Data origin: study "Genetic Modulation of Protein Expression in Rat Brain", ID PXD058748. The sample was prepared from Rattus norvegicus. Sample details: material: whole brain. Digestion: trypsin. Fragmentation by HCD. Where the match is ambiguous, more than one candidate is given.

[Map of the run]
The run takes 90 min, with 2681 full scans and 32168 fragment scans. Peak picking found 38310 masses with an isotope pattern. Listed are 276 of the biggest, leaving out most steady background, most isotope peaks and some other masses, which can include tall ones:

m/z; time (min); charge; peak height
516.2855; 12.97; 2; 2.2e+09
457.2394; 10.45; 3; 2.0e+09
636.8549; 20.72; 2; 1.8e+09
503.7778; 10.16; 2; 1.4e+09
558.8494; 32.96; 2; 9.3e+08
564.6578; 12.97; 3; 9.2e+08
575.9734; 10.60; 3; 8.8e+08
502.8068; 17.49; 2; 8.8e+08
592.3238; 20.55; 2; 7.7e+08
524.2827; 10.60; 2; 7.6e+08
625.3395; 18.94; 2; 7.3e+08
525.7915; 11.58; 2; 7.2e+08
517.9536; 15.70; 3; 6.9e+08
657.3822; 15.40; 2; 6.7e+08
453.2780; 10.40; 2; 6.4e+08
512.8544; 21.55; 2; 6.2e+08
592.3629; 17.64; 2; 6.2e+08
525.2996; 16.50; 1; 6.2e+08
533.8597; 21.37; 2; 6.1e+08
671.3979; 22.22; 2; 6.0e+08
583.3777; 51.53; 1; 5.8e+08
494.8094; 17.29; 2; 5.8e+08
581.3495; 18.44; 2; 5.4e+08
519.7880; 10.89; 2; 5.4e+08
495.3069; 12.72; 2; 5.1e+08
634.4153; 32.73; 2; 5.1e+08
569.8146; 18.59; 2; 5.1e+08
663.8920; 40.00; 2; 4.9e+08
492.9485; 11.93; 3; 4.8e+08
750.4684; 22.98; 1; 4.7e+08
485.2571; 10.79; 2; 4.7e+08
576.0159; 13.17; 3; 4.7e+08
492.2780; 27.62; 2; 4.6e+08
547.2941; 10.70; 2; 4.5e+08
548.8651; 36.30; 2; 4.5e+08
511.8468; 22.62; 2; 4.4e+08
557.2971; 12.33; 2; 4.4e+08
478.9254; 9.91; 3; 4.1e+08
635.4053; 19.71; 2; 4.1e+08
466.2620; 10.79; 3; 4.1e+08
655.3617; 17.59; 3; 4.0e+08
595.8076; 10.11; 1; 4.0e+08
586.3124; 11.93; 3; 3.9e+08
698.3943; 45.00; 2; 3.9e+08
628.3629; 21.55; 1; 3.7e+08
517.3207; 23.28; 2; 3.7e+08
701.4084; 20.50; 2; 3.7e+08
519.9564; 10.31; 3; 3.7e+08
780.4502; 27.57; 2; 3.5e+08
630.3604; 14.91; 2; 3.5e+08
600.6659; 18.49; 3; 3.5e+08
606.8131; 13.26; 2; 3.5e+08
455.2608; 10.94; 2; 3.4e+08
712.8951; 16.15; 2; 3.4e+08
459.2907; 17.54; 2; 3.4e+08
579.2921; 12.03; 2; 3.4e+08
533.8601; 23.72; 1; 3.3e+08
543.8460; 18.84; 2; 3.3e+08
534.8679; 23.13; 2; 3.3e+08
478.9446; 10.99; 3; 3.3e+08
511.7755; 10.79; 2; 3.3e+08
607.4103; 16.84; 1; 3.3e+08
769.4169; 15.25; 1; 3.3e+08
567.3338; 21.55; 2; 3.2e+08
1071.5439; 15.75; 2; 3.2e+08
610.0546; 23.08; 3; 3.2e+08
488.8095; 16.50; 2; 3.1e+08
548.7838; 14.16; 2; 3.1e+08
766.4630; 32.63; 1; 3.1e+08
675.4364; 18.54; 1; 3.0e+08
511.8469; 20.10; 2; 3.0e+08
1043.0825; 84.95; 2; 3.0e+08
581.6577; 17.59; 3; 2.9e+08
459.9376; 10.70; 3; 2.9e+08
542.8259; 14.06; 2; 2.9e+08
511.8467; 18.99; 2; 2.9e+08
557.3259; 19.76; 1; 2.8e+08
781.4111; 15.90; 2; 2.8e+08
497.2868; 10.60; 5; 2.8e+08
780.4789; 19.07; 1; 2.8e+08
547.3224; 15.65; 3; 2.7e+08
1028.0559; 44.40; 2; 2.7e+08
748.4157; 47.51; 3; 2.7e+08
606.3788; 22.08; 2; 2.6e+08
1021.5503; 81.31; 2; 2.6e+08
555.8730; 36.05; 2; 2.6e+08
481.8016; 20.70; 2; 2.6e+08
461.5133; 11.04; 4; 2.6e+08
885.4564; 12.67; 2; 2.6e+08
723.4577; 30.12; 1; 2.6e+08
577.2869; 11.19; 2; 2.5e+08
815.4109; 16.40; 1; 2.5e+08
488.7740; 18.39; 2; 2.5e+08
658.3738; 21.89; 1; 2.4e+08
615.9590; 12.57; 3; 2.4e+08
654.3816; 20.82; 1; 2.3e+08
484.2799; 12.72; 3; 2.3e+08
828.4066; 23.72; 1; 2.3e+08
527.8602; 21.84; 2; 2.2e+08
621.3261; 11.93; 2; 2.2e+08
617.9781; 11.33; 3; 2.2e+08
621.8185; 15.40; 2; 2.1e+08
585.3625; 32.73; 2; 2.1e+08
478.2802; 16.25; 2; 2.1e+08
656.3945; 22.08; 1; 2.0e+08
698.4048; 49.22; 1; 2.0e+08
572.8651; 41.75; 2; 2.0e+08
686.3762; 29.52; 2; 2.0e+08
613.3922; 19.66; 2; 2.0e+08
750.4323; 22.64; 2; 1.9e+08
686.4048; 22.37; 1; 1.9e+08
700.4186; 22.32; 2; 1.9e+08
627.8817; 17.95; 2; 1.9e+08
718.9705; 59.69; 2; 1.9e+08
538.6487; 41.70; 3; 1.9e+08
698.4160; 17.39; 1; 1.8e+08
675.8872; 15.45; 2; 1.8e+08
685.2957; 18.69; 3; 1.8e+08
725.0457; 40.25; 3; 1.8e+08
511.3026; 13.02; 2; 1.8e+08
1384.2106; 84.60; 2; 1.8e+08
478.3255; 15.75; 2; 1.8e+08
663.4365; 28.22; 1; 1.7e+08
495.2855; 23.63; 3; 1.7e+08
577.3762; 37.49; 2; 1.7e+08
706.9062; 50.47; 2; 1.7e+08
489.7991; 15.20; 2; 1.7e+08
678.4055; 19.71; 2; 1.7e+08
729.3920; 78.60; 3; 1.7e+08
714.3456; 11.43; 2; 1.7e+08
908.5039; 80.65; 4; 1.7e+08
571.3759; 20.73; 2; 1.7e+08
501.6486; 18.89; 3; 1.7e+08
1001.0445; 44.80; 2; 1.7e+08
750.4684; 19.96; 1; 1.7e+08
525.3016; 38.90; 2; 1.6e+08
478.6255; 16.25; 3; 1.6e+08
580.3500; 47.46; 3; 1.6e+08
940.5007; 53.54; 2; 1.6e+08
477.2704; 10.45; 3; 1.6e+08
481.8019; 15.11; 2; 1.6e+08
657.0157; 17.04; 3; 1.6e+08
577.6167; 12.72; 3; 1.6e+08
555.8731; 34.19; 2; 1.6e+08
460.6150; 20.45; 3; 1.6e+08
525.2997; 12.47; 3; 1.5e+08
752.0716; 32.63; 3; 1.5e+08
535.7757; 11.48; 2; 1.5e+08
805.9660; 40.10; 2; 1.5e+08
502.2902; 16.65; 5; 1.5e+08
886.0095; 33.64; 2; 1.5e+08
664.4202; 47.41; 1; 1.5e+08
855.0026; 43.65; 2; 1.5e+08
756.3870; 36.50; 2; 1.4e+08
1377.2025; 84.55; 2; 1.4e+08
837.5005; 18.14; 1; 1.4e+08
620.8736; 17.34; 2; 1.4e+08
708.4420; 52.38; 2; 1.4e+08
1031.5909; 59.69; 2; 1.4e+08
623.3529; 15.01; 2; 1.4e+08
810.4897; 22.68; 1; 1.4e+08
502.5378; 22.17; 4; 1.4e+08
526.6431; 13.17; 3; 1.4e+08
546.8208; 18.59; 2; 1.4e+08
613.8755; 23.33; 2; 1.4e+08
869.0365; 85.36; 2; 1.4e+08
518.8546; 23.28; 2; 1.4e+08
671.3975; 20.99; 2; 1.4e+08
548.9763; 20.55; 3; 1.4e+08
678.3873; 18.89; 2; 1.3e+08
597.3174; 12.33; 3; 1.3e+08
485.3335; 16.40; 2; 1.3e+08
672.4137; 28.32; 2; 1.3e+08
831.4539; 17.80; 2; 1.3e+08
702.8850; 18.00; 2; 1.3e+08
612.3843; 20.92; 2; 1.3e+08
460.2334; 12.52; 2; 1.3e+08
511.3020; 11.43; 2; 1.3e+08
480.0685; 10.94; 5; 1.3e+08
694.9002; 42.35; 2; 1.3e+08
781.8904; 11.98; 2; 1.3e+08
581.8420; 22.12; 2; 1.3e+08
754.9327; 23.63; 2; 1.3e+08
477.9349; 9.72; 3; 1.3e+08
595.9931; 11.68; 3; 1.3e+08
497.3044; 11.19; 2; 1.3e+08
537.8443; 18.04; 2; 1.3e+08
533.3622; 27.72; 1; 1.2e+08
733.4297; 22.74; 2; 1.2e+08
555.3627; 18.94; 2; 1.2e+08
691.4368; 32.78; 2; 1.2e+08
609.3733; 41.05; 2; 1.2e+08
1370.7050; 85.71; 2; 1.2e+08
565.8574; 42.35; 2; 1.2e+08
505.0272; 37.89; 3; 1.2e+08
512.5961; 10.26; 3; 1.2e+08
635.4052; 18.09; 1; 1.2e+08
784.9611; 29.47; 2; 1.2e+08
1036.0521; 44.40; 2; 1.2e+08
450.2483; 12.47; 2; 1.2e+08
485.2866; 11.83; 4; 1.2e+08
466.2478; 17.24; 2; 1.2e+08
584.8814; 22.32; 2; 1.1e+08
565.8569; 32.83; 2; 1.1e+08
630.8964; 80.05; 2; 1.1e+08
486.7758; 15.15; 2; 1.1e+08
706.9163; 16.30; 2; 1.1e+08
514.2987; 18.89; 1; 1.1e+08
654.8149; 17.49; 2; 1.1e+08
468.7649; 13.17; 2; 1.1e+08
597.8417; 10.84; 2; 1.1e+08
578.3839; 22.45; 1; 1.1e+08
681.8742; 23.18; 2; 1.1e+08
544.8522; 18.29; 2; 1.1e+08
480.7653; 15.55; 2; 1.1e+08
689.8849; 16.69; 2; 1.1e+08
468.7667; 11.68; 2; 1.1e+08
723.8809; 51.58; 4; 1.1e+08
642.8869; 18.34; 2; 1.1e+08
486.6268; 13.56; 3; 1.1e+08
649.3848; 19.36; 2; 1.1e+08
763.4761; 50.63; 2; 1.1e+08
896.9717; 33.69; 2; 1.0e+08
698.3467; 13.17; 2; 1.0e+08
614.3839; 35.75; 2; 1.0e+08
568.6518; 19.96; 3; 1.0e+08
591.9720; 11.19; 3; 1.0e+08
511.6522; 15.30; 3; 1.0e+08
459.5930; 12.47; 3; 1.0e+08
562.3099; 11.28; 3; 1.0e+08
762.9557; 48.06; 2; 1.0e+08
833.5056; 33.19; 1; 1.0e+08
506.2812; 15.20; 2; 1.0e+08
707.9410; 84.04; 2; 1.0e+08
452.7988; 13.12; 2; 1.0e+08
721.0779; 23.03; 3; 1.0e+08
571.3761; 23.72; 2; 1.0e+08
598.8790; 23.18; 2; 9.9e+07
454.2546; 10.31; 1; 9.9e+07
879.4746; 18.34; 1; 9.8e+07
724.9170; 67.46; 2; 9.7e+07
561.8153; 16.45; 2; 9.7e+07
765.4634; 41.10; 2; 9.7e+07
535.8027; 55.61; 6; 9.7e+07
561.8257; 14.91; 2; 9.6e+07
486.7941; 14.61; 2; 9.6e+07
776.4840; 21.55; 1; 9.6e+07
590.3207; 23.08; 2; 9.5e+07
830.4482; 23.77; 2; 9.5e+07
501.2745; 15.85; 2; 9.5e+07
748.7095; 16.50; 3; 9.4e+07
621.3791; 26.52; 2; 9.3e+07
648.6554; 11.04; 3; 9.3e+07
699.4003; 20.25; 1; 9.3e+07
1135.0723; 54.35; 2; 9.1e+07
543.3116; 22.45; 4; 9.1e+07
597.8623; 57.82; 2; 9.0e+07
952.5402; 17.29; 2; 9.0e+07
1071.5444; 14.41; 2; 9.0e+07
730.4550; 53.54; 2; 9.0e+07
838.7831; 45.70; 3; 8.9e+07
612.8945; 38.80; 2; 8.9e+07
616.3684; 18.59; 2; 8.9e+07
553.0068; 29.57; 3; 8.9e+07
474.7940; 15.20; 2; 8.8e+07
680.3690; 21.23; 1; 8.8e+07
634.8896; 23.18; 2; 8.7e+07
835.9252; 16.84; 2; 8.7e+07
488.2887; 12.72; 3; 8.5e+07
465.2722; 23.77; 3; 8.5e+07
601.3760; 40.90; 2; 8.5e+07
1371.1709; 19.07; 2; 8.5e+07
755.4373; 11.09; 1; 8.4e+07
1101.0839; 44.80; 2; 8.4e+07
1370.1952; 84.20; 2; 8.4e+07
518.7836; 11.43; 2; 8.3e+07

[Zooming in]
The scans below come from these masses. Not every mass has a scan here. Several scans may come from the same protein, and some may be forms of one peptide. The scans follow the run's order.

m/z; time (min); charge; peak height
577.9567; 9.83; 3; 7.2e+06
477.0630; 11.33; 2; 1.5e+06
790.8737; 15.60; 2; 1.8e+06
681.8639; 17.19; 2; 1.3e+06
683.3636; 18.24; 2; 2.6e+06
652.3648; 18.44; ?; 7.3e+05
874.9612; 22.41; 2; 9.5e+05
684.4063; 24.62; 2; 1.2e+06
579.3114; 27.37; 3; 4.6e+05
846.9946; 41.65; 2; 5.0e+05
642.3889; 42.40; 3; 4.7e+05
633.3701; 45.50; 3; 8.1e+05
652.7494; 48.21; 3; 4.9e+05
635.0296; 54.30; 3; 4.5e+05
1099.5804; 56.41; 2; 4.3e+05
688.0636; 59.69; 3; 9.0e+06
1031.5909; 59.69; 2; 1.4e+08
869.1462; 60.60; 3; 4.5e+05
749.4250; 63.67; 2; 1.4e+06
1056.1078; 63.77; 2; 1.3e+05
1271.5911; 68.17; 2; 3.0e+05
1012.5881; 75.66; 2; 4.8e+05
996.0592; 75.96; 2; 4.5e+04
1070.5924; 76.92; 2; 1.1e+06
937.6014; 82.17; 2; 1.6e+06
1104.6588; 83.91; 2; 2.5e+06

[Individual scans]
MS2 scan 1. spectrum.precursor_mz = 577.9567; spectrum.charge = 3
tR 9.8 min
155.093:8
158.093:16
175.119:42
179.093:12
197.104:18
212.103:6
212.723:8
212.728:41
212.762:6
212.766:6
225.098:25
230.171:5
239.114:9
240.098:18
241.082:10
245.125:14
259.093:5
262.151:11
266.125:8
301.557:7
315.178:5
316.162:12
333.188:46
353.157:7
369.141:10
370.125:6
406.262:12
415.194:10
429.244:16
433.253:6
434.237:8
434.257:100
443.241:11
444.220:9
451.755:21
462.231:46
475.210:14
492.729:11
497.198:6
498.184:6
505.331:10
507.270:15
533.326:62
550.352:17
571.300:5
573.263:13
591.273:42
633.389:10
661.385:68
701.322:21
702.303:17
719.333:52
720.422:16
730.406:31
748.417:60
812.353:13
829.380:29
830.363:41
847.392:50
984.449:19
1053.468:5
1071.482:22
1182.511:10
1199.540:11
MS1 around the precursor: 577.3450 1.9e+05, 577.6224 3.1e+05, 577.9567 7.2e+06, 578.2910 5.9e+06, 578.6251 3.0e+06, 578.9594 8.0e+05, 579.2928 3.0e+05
Rank 1: (+304.21)-EVQSHQQEEASR (confidence 0.99)
Peak assignments:
158.09  y1-17
175.12  y1
197.10  int(SH-28)
225.10  int(SH)
241.08  int(EE-18)
245.13  y2-17
259.09  int(EE)
262.15  y2
266.13  int(HQ)
315.18  y3-18
316.16  y3-17
333.19  y3
353.16  int(QSH)
406.26  a1
415.19  y7-18(2+)
434.24  b5-18(2+)
434.26  b1
443.24  b5(2+)
444.22  y4-18
462.23  y4
492.73  y8(2+)
505.33  a2
507.27  b6(2+)
533.33  b2
571.30  b7(2+)
573.26  y5-18
591.27  y5
633.39  a3
661.39  b3
701.32  y6-18
702.30  y6-17
719.33  y6
720.42  a4
730.41  b4-18
748.42  b4
829.38  y7-18
830.36  y7-17
847.39  y7
984.45  y8
1053.47  y9-18
1071.48  y9
1182.51  y10-17
1199.54  y10

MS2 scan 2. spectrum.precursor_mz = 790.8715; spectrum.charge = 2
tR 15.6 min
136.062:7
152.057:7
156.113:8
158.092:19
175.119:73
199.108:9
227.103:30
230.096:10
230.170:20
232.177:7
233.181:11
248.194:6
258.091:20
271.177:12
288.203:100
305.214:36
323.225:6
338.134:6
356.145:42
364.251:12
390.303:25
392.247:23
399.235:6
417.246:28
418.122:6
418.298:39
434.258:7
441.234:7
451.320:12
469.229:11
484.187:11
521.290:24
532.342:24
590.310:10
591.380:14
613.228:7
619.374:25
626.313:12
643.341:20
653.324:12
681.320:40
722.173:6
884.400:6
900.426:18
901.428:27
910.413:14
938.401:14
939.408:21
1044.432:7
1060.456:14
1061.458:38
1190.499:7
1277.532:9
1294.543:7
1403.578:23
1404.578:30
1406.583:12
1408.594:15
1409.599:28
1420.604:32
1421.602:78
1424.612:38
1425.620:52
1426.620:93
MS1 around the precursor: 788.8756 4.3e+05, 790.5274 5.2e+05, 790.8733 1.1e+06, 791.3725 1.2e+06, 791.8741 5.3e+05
Rank 1: (+304.21)-SEC(+57.02)PC(+57.02)PEEIR (confidence 0.99)
Peak assignments:
158.09  y1-17
175.12  y1
271.18  y2-17
288.20  y2
305.21  intact tag
338.13  int(PEE-18)
356.15  int(PEE)
364.25  a1
392.25  b1
399.24  y3-18
417.25  y3
418.12  int(C(+57.02)PC(+57.02))
469.23  int(PEEI)
484.19  int(PC(+57.02)PE)
521.29  b2
613.23  int(PC(+57.02)PEE)
626.31  y5-17
643.34  y5
653.32  a3
681.32  b3
900.43  y7
910.41  a5
938.40  b5
1060.46  y8

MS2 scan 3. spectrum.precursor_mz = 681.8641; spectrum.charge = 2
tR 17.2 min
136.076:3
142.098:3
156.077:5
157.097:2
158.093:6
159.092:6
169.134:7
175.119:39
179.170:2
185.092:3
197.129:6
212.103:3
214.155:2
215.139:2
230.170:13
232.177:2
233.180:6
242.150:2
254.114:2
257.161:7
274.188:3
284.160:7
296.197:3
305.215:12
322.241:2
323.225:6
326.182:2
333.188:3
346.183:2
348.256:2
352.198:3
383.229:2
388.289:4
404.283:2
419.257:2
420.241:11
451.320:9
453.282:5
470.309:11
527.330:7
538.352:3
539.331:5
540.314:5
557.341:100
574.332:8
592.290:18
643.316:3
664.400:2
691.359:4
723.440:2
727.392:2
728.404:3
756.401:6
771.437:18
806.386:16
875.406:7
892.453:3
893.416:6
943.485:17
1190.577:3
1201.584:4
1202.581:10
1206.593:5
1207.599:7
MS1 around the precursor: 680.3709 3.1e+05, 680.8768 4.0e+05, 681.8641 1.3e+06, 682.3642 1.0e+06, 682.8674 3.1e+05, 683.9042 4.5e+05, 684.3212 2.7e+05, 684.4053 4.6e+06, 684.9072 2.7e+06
Rank 1: (+304.21)-DGDVDSPVVR (confidence 0.99)
Peak assignments:
157.10  int(SP-28)
158.09  y1-17
169.13  int(PV-28)
175.12  y1
185.09  int(SP)
197.13  int(PV)
257.16  y2-17
274.19  y2
284.16  int(SPV)
296.20  int(PVV)
305.22  intact tag
383.23  int(SPVV)
420.24  b1
453.28  y4-17
470.31  y4
539.33  y5-18
540.31  y5-17
557.34  y5
592.29  b3
691.36  b4
771.44  y7
806.39  b5
875.41  b6-18
893.42  b6
943.49  y9

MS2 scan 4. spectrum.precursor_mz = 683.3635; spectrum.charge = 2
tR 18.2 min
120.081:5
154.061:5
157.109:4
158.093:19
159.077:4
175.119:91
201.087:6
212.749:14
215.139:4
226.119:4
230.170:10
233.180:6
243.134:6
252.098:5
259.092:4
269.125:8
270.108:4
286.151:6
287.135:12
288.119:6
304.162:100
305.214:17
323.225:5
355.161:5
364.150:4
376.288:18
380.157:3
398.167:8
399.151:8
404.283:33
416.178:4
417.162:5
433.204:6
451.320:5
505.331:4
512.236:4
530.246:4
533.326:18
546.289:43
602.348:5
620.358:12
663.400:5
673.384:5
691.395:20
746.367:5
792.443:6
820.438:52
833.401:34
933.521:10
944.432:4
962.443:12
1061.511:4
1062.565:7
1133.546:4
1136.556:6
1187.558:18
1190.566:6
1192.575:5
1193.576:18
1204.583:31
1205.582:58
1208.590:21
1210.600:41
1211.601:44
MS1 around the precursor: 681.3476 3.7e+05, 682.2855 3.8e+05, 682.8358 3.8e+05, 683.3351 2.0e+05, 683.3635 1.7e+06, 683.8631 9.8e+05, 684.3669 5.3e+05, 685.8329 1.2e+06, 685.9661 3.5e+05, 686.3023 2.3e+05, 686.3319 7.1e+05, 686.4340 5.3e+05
Rank 1: (+304.21)-VESAEIEER (confidence 0.99)
Peak assignments:
157.11  y1-18
158.09  y1-17
159.08  int(SA)
175.12  y1
201.09  int(AE)
215.14  int(EI-28)
243.13  int(EI)
259.09  int(EE)
270.11  int(ESA-18)
286.15  y2-18
287.14  y2-17
288.12  int(ESA)
304.16  y2
305.21  intact tag
376.29  a1
404.28  b1
416.18  y3-17
417.16  int(ESAE)
433.20  y3
505.33  a2
533.33  b2
546.29  y4
602.35  b3-18
620.36  b3
663.40  a4
673.38  b4-18
691.40  b4
746.37  y6
792.44  a5
820.44  b5
833.40  y7
933.52  b6
944.43  y8-18
962.44  y8
1062.57  b7

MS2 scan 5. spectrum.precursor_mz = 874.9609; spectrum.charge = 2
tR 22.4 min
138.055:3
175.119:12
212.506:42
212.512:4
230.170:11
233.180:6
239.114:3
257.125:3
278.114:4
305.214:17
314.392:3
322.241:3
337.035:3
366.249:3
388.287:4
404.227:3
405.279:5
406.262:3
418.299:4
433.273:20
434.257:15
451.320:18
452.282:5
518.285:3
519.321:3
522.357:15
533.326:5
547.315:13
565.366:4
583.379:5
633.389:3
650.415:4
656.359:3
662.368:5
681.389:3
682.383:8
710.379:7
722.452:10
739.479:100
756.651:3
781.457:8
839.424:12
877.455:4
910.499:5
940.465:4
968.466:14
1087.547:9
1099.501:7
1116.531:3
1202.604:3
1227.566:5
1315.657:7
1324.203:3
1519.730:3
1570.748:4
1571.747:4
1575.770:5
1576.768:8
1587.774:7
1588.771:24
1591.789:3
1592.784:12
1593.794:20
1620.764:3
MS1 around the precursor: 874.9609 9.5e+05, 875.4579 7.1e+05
Rank 1: (+304.21)-QNYEEMQAK(+304.21) (confidence 0.99)
Peak assignments:
305.21  intact tag
405.28  a1
433.27  b1
451.32  y1
519.32  a2
522.36  y2
547.32  b2
633.39  y3-17
650.42  y3
682.38  a3
710.38  b3
781.46  y4
839.42  b4
910.50  y5
940.47  a5
968.47  b5
1099.50  b6
1202.60  y7
1227.57  b7

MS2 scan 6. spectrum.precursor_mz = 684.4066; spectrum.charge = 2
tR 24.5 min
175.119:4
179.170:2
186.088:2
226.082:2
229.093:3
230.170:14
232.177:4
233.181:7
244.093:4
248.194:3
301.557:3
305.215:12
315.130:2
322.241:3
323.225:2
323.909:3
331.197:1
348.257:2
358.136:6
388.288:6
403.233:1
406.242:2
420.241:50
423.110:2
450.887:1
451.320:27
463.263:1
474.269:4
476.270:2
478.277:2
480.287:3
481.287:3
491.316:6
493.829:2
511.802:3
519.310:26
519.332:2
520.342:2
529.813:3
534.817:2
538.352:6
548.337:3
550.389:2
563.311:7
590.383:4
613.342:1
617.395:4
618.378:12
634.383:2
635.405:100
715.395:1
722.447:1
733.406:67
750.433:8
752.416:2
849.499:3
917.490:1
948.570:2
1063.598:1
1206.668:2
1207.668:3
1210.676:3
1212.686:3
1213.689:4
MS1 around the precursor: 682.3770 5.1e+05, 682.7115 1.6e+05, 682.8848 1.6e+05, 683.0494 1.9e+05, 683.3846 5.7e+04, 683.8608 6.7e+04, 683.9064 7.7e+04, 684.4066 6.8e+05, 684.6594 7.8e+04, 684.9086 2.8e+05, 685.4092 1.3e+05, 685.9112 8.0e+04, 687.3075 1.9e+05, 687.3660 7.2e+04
Rank 1: (+304.21)-DVVDPSK(+304.21) (confidence 0.99)
Peak assignments:
305.22  intact tag
420.24  b1
451.32  y1
491.32  a2
519.31  b2
520.34  y2-18
538.35  y2
590.38  a3
617.40  y3-18
618.38  b3
635.41  y3
715.40  b4-18
733.41  b4
750.43  y4
849.50  y5
917.49  b6
948.57  y6

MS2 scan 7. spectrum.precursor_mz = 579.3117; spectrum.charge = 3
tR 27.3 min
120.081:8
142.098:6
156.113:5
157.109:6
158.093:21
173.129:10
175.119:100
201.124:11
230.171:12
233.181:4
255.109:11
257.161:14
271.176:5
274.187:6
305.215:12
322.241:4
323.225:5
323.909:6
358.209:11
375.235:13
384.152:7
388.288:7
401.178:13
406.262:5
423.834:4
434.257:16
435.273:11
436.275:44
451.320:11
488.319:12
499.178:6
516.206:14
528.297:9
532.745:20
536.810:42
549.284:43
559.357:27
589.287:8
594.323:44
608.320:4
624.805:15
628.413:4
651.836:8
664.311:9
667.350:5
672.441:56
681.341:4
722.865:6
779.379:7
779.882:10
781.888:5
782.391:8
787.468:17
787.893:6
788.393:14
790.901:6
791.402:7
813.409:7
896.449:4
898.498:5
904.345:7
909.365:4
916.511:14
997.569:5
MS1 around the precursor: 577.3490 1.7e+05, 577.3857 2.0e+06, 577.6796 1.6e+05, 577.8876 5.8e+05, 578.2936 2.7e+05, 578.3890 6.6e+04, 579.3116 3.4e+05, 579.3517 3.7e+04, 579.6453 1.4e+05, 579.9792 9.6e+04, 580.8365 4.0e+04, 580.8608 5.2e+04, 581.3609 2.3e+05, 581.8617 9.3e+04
Rank 1: (+304.21)-EDDREDIALTVR (confidence 0.99)
Peak assignments:
157.11  y1-18
158.09  y1-17
173.13  int(TV-28)
175.12  y1
201.12  int(TV)
257.16  y2-17
271.18  y5-18(2+)
274.19  y2
305.22  intact tag
358.21  y3-17
375.24  y3
401.18  int(DRE)
406.26  a1
434.26  b1
488.32  y4
516.21  int(DDRE)
528.30  y9-17(2+)
532.75  b6(2+)
536.81  y9(2+)
549.28  b2
559.36  y5
589.29  b7(2+)
594.32  y10(2+)
624.81  b8(2+)
651.84  y11(2+)
664.31  b3
672.44  y6
681.34  b9(2+)
722.87  b10-18(2+)
787.47  y7
898.50  y8-18
916.51  y8

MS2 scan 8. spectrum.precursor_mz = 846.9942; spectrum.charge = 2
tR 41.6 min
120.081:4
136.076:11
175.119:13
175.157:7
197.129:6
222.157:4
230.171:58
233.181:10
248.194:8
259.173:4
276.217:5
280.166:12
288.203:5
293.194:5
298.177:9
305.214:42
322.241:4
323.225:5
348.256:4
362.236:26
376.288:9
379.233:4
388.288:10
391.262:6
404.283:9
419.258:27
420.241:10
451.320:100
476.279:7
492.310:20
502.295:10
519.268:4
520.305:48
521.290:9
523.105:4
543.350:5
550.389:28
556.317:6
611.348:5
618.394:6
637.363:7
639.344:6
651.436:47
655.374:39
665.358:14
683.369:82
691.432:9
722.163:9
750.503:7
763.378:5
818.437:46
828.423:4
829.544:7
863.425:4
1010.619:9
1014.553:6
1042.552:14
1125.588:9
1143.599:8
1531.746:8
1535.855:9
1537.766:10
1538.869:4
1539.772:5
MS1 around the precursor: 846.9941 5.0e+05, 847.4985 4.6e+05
Rank 1: (+304.21)-GGTYYPVTVK(+304.21) (confidence 0.99)
Peak assignments:
136.08  imm(Y)
197.13  int(PV)
280.17  int(PVT-18)
298.18  int(PVT)
305.21  intact tag
362.24  b1
391.26  a2
419.26  b2
451.32  y1
492.31  a3
502.30  b3-18
520.31  b3
550.39  y2
651.44  y3
655.37  a4
665.36  b4-18
683.37  b4
750.50  y4
828.42  b5-18
829.54  y5-18
1010.62  y6
1014.55  a7
1042.55  b7
1125.59  b8-18
1143.60  b8

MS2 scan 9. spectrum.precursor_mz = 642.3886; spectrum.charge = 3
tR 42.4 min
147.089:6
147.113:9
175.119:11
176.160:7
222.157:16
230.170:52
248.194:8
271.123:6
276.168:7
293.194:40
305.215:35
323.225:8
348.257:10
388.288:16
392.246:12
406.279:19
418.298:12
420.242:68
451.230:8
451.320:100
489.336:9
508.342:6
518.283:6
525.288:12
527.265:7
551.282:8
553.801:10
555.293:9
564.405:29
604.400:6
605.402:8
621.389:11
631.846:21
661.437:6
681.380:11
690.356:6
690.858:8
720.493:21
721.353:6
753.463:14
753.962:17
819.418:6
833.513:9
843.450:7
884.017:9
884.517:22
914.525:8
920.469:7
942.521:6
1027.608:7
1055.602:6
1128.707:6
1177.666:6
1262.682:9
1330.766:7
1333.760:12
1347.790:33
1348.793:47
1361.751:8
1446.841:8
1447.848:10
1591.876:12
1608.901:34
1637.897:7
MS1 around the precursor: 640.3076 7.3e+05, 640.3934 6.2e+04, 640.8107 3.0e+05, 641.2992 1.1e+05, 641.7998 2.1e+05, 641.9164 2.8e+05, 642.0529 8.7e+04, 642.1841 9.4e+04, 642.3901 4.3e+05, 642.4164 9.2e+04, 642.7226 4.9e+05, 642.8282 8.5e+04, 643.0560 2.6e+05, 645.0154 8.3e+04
Rank 1: (+304.21)-DMRQTVAVGVIK(+304.21) (confidence 0.99)
Peak assignments:
305.22  intact tag
392.25  a1
420.24  b1
451.32  y1
518.28  b6(2+)
551.28  b2
553.80  b7(2+)
564.41  y2
631.85  b9(2+)
681.38  b10(2+)
690.36  b3-17
720.49  y4
753.46  y11(2+)
753.96  y11(2+) 13C
1262.68  b9
1333.76  a10
1361.75  b10

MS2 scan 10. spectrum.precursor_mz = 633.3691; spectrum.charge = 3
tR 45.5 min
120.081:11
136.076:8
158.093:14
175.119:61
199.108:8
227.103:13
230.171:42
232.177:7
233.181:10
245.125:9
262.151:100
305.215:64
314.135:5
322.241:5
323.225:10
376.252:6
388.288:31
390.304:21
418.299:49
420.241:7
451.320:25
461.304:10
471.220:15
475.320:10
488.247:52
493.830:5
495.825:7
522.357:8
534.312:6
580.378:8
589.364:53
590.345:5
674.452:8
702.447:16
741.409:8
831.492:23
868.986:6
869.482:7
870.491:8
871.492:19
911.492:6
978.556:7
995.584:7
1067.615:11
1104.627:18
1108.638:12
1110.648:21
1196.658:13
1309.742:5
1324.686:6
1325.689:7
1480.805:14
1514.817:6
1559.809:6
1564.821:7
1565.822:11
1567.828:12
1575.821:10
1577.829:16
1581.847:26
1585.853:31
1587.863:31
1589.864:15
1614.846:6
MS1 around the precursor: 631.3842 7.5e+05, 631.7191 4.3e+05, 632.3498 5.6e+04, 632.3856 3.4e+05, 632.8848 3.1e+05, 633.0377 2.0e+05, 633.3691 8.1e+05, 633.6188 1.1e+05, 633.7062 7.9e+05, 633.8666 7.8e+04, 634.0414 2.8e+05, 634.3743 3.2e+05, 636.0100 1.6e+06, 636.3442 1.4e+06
Rank 1: (+304.21)-LGNIEFK(+304.21)PESR (confidence 0.99)
Peak assignments:
120.08  imm(F)
158.09  y1-17
175.12  y1
199.11  int(PE-28)
227.10  int(PE)
245.13  y2-17
262.15  y2
305.22  intact tag
314.14  int(PES)
390.30  a1
418.30  b1
471.22  y4-17
475.32  b2
488.25  y4
534.31  y6(2+)
580.38  int(FK(+304.21))
589.36  b3
674.45  a4
702.45  b4
831.49  b5
978.56  b6
1067.62  y6
1196.66  y7
1309.74  y8
1480.81  y10

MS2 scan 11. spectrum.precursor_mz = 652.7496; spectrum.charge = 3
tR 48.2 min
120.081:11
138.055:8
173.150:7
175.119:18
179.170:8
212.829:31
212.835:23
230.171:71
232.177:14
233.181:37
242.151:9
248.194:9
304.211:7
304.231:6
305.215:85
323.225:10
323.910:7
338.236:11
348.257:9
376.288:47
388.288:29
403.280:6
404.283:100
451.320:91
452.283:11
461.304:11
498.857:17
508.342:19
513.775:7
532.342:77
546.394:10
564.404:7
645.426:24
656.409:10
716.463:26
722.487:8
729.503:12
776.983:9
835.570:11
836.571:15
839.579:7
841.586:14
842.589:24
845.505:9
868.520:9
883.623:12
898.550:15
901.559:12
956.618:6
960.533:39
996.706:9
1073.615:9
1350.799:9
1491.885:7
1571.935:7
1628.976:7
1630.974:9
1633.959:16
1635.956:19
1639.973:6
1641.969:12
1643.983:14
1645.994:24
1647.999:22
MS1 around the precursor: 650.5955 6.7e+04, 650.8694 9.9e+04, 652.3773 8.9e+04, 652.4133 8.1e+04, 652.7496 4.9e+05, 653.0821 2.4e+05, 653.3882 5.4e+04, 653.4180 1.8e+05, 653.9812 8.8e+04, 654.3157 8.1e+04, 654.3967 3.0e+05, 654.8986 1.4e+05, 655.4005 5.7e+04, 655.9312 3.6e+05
Rank 1: (+304.21)-VQLAEDLK(+304.21)K(+304.21) (confidence 0.99)
Peak assignments:
305.22  intact tag
376.29  a1
404.28  b1
451.32  y1
498.86  y3(2+)
532.34  b2
645.43  b3
656.41  y6(2+)
716.46  b4
776.98  y8(2+)
845.51  b5
883.62  y2
960.53  b6
996.71  y3
1073.62  b7

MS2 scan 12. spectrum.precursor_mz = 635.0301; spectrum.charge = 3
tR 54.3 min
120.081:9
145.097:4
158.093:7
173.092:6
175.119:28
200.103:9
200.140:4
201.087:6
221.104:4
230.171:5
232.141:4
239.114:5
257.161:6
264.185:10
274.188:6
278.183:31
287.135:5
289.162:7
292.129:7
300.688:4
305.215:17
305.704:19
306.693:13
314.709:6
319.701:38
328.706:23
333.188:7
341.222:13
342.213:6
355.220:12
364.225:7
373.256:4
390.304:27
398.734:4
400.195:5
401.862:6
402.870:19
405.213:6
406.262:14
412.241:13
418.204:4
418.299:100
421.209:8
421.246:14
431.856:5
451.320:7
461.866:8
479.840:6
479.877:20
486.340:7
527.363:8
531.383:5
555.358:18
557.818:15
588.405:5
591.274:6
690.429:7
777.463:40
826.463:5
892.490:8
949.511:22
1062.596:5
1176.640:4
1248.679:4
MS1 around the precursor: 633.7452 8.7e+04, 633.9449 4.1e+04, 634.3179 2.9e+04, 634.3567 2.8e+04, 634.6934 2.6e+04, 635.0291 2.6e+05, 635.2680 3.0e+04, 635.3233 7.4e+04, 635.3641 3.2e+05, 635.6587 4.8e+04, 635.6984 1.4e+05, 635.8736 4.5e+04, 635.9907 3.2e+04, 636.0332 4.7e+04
Rank 1: (+304.21)-LHTANLGDSGFLVVR (confidence 0.99)
Peak assignments:
120.08  imm(F)
145.10  int(TA-28)
158.09  y1-17
173.09  int(TA)
175.12  y1
221.10  int(HT-18)
239.11  int(HT)
257.16  y2-17
274.19  y2
278.18  b2(2+)
287.14  int(TAN)
292.13  int(SGF)
305.22  intact tag
319.70  b3-18(2+)
328.71  b3(2+)
355.22  b4-18(2+)
364.23  b4(2+)
373.26  y3
390.30  a1
405.21  int(SGFL)
412.24  b5-18(2+)
418.30  b1
421.25  b5(2+)
486.34  y4
527.36  a2
555.36  b2
690.43  y6
777.46  y7
892.49  y8
949.51  y9
1062.60  y10
1176.64  y11

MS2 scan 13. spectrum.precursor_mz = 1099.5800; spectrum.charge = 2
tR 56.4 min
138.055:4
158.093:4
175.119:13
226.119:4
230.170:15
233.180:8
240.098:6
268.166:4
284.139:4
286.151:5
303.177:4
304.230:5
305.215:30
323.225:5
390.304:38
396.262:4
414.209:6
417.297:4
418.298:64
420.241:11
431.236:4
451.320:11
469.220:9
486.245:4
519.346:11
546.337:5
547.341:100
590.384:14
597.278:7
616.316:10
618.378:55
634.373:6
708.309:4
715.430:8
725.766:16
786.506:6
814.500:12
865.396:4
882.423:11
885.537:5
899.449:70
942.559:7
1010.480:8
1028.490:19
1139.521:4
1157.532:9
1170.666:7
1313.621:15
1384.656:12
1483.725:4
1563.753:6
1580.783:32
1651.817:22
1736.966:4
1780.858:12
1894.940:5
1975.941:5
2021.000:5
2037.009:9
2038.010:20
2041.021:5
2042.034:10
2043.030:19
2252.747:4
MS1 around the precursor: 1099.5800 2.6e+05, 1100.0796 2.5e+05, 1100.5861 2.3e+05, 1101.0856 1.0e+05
Rank 1: (+304.21)-LEAPVAGVEEPWGQQQR (confidence 0.99)
Peak assignments:
158.09  y1-17
175.12  y1
268.17  int(APV)
284.14  int(PW)
286.15  y2-17
303.18  y2
305.22  intact tag
390.30  a1
414.21  y3-17
418.30  b1
431.24  y3
469.22  int(PWGQ)
519.35  a2
547.34  b2
590.38  a3
597.28  int(PWGQQ)
616.32  y5
618.38  b3
715.43  b4
786.51  a5
814.50  b5
882.42  y7-17
885.54  b6
899.45  y7
942.56  b7
1010.48  y8-18
1028.49  y8
1139.52  y9-18
1157.53  y9
1170.67  b9
1313.62  y11
1384.66  y12
1483.73  y13
1563.75  y14-17
1580.78  y14
1651.82  y15
1780.86  y16

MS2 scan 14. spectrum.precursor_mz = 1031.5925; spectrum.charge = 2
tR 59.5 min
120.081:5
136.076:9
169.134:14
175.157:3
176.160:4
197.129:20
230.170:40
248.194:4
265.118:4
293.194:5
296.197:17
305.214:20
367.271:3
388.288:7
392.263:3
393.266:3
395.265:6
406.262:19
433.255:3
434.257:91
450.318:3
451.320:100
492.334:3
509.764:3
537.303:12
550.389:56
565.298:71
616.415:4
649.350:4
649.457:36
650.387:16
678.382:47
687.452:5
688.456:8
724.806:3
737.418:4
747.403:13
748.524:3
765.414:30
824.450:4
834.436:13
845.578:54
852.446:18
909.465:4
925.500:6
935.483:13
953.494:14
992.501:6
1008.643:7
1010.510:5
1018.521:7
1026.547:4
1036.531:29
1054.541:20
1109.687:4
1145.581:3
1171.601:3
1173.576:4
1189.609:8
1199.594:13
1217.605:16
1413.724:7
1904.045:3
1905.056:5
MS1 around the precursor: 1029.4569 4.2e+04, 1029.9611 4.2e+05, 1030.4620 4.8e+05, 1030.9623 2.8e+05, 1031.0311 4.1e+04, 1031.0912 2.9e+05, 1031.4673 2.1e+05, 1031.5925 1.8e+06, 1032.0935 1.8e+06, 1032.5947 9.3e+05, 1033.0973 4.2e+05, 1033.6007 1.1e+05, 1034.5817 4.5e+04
Rank 1: (+304.21)-EMLSSTTYPVVVK(+304.21) (confidence 0.99)
Peak assignments:
136.08  imm(Y)
169.13  int(PV-28)
197.13  int(PV)
265.12  int(TY)
296.20  int(PVV)
305.21  intact tag
395.27  int(PVVV)
406.26  a1
434.26  b1
451.32  y1
537.30  a2
550.39  y2
565.30  b2
649.46  y3
650.39  a3
678.38  b3
737.42  a4
747.40  b4-18
748.52  y4
765.41  b4
824.45  a5
834.44  b5-18
845.58  y5
852.45  b5
925.50  a6
935.48  b6-18
953.49  b6
1008.64  y6
1026.55  a7
1036.53  b7-18
1054.54  b7
1109.69  y7
1189.61  a8
1199.59  b8-18
1217.61  b8
1413.72  b10

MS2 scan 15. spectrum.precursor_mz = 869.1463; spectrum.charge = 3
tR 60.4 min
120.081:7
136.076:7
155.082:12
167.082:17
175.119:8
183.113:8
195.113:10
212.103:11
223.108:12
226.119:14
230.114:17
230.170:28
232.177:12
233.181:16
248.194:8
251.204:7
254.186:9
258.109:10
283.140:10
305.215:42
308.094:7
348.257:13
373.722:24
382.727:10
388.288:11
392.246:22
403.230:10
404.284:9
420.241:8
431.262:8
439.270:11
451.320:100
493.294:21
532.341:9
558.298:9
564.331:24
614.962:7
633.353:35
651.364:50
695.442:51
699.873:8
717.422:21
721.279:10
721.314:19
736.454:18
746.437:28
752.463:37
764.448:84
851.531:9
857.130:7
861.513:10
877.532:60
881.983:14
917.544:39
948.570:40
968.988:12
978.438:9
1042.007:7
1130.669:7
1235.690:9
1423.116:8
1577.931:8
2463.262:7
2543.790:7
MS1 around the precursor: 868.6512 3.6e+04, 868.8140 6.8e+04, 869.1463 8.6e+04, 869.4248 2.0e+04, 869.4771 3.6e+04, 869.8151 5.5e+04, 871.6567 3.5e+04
Rank 1: (+304.21)-STASLLATQESDVM(+15.99)VGPFK(+304.21) (confidence 0.90)
Peak assignments:
120.08  imm(F)
155.08  int(GP)
212.10  int(TQ-18)
230.11  int(TQ)
258.11  int(QE)
305.22  intact tag
392.25  b1
451.32  y1
493.29  b2
564.33  b3
633.35  b4-18
651.36  b4
695.44  y3
736.45  a5
746.44  b5-18
752.46  y4
764.45  b5
851.53  y5
877.53  b6
948.57  b7
1235.69  y9-64

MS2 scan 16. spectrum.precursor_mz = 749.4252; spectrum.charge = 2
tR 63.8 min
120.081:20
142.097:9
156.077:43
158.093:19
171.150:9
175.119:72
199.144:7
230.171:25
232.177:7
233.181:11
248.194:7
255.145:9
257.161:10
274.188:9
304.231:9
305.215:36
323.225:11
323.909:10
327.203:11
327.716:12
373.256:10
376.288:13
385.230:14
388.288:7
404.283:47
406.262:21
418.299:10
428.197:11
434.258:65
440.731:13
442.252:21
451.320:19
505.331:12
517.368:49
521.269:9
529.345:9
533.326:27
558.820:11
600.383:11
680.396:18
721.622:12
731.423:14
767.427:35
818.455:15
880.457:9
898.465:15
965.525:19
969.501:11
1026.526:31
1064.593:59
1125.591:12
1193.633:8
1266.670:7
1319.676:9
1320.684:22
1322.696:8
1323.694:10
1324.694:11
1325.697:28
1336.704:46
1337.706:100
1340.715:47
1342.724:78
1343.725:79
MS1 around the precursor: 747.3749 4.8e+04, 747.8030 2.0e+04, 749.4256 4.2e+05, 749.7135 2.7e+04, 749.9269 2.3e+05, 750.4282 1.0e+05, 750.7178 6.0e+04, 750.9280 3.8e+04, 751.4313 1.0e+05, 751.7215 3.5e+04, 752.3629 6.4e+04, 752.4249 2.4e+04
Rank 1: (+304.21)-EVFSMAGVVVR (confidence 0.99)
Peak assignments:
120.08  imm(F)
158.09  y1-17
175.12  y1
257.16  y2-17
274.19  y2
305.22  intact tag
327.20  int(AGVV)
373.26  y3
406.26  a1
434.26  b1
505.33  a2
529.35  y5
533.33  b2
600.38  y6
680.40  b3
731.42  y7
767.43  b4
818.46  y8
880.46  b5-18
898.47  b5
965.53  y9
969.50  b6
1026.53  b7
1064.59  y10
1125.59  b8

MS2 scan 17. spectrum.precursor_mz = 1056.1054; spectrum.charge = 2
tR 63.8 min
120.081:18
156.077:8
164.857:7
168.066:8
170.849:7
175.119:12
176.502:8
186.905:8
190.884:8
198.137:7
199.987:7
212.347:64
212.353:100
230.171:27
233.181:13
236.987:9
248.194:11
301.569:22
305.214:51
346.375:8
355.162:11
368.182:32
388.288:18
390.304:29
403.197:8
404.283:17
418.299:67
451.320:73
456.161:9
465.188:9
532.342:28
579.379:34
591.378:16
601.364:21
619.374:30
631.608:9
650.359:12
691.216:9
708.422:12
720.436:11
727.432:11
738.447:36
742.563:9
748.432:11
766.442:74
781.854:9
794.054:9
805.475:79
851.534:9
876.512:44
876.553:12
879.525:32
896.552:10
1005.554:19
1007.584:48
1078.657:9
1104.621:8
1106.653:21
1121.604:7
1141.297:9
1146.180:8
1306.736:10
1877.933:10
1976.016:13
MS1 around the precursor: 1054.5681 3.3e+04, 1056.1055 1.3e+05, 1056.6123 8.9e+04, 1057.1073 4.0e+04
Rank 1: (+304.21)-LNSFIQVEAPEQK(+304.21) (confidence 0.99)
Peak assignments:
120.08  imm(F)
305.21  intact tag
355.16  int(PEQ)
390.30  a1
418.30  b1
451.32  y1
532.34  b2
579.38  y2
591.38  a3
601.36  b3-18
619.37  b3
708.42  y3
738.45  a4
748.43  b4-18
766.44  b4
805.48  y4
851.53  a5
876.51  y5
879.53  b5
1005.55  y6
1007.58  b6
1078.66  a7
1104.62  y7
1106.65  b7
1306.74  b9

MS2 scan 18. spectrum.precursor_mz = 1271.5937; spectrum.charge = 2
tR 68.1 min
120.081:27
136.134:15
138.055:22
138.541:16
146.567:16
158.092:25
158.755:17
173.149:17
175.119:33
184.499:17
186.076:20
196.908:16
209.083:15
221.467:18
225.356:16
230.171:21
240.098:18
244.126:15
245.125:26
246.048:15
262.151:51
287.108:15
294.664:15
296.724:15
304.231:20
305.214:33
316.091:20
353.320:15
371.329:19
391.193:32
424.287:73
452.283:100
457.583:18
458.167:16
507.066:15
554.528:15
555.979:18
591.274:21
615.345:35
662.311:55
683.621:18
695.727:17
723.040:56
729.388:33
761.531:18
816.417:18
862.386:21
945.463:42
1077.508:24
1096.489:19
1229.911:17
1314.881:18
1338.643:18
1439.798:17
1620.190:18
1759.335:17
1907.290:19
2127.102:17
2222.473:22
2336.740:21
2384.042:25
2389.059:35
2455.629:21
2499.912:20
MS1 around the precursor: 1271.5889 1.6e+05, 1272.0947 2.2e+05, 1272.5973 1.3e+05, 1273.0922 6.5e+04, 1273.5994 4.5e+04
Rank 1: (+304.21)-FYNSEMEQLSFAEAAEESR (confidence 0.99)
Peak assignments:
120.08  imm(F)
158.09  y1-17
175.12  y1
245.13  y2-17
262.15  y2
305.21  intact tag
391.19  y3
424.29  a1
452.28  b1
591.27  y5
615.35  b2
662.31  y6
729.39  b3
816.42  b4
862.39  y8
945.46  b5
1096.49  y10

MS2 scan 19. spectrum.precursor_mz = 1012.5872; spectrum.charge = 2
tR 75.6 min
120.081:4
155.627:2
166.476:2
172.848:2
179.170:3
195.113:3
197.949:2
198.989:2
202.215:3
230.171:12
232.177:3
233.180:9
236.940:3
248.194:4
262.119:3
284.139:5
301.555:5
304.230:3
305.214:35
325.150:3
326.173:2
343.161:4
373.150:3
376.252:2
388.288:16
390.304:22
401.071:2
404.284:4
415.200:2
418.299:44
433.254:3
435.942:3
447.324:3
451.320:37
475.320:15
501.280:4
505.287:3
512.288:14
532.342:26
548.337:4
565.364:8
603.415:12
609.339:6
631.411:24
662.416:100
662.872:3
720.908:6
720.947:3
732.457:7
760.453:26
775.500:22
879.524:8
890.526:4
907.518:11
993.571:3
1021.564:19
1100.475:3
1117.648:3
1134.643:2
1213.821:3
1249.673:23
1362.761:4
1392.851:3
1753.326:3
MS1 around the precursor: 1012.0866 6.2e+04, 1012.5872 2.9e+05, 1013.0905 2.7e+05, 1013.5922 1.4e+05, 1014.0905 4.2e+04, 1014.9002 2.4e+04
Rank 1: (+304.21)-LGGVEFNIDLPNK(+304.21) (confidence 0.99)
Peak assignments:
120.08  imm(F)
262.12  int(FN)
305.21  intact tag
326.17  int(DLP)
343.16  int(NID)
390.30  a1
418.30  b1
447.32  a2
451.32  y1
475.32  b2
532.34  b3
548.34  y2-17
565.36  y2
603.42  a4
631.41  b4
662.42  y3
732.46  a5
760.45  b5
775.50  y4
879.52  a6
890.53  y5
907.52  b6
993.57  a7
1021.56  b7
1117.65  y7
1134.64  b8
1249.67  b9
1362.76  b10

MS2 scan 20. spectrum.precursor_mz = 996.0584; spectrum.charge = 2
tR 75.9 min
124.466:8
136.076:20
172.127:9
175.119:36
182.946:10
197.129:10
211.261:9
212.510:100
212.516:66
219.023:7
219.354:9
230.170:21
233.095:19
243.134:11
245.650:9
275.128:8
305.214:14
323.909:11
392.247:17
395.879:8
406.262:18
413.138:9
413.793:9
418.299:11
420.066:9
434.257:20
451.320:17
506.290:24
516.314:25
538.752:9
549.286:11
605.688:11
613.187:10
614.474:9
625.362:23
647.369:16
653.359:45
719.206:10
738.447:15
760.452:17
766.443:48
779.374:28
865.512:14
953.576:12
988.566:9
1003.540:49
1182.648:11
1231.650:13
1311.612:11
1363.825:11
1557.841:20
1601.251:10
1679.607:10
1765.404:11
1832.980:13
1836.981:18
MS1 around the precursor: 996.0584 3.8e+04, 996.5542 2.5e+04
Rank 1: (+304.21)-EGVGLLDSGTLEVLER (confidence 0.65)
Peak assignments:
175.12  y1
305.21  intact tag
406.26  a1
434.26  b1
516.31  y4
647.37  b4
760.45  b5
988.57  b7
1003.54  y9
1231.65  y11
1557.84  y15

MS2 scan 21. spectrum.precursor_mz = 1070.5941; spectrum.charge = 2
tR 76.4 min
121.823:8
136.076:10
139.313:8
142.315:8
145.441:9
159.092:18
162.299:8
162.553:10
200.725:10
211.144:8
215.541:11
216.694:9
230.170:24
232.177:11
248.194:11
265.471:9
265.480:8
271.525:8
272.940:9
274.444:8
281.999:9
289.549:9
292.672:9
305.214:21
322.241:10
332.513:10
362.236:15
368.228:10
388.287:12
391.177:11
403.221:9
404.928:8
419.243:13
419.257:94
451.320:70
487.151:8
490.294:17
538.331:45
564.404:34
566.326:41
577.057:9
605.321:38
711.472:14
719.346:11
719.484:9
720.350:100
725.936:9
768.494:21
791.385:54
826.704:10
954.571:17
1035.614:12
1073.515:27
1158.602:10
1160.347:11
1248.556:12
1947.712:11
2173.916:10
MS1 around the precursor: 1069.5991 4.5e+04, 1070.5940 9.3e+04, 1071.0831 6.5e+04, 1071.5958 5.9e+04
Rank 1: (+304.21)-GQDDAPAGGIWGFIK(+304.21) (confidence 0.99)
Peak assignments:
159.09  imm(W)
305.21  intact tag
362.24  b1
391.18  int(WGF)
451.32  y1
490.29  b2
564.40  y2
605.32  b3
711.47  y3
720.35  b4
768.49  y4
791.39  b5
954.57  y5
1073.52  b9

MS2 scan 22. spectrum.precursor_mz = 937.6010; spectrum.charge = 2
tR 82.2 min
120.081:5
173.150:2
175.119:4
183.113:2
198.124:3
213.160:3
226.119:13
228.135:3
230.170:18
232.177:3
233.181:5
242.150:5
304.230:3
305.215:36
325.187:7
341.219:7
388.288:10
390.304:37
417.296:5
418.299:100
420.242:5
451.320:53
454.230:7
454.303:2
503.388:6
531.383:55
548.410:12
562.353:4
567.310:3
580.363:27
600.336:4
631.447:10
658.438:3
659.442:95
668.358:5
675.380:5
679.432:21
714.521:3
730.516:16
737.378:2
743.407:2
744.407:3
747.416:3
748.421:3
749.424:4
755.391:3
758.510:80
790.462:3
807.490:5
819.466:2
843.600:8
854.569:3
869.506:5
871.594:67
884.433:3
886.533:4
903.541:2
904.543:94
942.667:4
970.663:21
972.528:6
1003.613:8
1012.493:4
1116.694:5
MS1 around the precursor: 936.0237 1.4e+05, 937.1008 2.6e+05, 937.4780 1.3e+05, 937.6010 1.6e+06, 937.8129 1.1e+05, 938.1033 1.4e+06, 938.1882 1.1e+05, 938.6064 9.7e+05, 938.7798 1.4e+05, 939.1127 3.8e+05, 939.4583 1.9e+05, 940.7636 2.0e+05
Rank 1: (+304.21)-LLQVLVPQVEK(+304.21) (confidence 0.99)
Peak assignments:
198.12  int(PQ-28)
213.16  int(VL)
226.12  int(PQ)
228.14  int(QV)
242.15  int(LQ)
305.22  intact tag
325.19  int(VPQ)
341.22  int(LQV)
390.30  a1
418.30  b1
451.32  y1
454.23  int(PQVE)
454.30  int(LQVL)
503.39  a2
531.38  b2
562.35  y2-18
580.36  y2
631.45  a3
659.44  b3
679.43  y3
730.52  a4
758.51  b4
790.46  y4-17
807.49  y4
843.60  a5
854.57  b5-17
871.59  b5
886.53  y5-18
904.54  y5
942.67  a6
970.66  b6
1003.61  y6
1116.69  y7

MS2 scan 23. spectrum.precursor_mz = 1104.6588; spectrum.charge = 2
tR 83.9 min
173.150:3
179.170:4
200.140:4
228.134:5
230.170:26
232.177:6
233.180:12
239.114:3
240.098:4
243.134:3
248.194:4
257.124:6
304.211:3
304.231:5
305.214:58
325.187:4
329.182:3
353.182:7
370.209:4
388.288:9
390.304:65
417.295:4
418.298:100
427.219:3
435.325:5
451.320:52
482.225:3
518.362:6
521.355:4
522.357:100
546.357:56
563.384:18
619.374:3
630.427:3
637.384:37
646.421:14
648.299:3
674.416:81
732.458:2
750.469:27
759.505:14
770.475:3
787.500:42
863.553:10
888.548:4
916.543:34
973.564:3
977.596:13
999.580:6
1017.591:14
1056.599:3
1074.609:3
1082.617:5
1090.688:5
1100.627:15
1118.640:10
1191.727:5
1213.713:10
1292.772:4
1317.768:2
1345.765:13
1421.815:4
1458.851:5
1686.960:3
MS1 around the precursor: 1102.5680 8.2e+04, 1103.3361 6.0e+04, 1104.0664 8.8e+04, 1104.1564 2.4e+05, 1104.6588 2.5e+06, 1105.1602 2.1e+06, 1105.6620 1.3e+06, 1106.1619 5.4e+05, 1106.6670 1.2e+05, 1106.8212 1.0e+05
Rank 1: (+304.21)-IQQIETTLNILDAK(+304.21) (confidence 0.99)
Peak assignments:
200.14  int(LN-28)
228.13  int(LN)
243.13  int(IE)
257.12  int(QQ)
305.21  intact tag
329.18  int(TLN)
370.21  int(QQI)
390.30  a1
418.30  b1
451.32  y1
518.36  a2
522.36  y2
546.36  b2
619.37  y3-18
637.38  y3
646.42  a3
674.42  b3
732.46  y4-18
750.47  y4
759.51  a4
770.48  b4-17
787.50  b4
863.55  y5
888.55  a5
916.54  b5
977.60  y6
999.58  b6-18
1017.59  b6
1090.69  y7
1100.63  b7-18
1118.64  b7
1191.73  y8
1213.71  b8-18
1292.77  y9
1317.77  a9
1345.77  b9
1421.82  y10
1458.85  b10
1686.96  b12

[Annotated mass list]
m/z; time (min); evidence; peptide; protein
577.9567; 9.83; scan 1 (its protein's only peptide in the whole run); (+304.21)-EVQSHQQEEASR; Ccdc92b (rests on one peptide)
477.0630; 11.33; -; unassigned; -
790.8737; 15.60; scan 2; (+304.21)-SEC(+57.02)PC(+57.02)PEEIR; Ryr2
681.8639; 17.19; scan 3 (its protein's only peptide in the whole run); (+304.21)-DGDVDSPVVR; Cacna1d (rests on one peptide)
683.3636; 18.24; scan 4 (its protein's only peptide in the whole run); (+304.21)-VESAEIEER; Gabpb1 (rests on one peptide)
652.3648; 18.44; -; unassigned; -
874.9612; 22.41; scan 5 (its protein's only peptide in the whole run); (+304.21)-QNYEEMQAK(+304.21); Polr2m (rests on one peptide)
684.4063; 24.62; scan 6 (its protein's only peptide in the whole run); (+304.21)-DVVDPSK(+304.21); Flnb (rests on one peptide)
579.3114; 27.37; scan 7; (+304.21)-EDDREDIALTVR; Vcan
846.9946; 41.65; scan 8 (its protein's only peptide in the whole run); (+304.21)-GGTYYPVTVK(+304.21); Mccc2 (rests on one peptide)
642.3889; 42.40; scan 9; (+304.21)-DMRQTVAVGVIK(+304.21); Eef1a2 (or a close relative)
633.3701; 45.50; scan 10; (+304.21)-LGNIEFK(+304.21)PESR; Myo1b
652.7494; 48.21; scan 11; (+304.21)-VQLAEDLK(+304.21)K(+304.21); Opa1
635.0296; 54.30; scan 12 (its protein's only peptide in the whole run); (+304.21)-LHTANLGDSGFLVVR; Pptc7 (rests on one peptide)
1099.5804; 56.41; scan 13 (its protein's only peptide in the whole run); (+304.21)-LEAPVAGVEEPWGQQQR; Hexim1 (rests on one peptide)
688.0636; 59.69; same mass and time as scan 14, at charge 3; (+304.21)-EMLSSTTYPVVVK(+304.21); Syn1
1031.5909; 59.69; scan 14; (+304.21)-EMLSSTTYPVVVK(+304.21); Syn1
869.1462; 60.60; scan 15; (+304.21)-STASLLATQESDVM(+15.99)VGPFK(+304.21); Pakap
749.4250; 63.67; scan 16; (+304.21)-EVFSMAGVVVR; Hnrnpm
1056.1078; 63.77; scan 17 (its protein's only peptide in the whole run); (+304.21)-LNSFIQVEAPEQK(+304.21); Apc (rests on one peptide)
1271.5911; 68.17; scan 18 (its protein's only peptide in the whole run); (+304.21)-FYNSEMEQLSFAEAAEESR; Serpinb9 (rests on one peptide)
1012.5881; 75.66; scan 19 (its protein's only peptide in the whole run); (+304.21)-LGGVEFNIDLPNK(+304.21); Atox1 (rests on one peptide)
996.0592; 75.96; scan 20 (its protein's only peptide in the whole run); (+304.21)-EGVGLLDSGTLEVLER (uncertain); Nphp4, if the peptide is right (rests on one peptide)
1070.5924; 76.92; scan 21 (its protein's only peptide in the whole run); (+304.21)-GQDDAPAGGIWGFIK(+304.21); Prrc1 (rests on one peptide)
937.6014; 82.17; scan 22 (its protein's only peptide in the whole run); (+304.21)-LLQVLVPQVEK(+304.21); Hid1 (rests on one peptide)
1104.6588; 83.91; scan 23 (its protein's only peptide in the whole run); (+304.21)-IQQIETTLNILDAK(+304.21); Washc3 (rests on one peptide)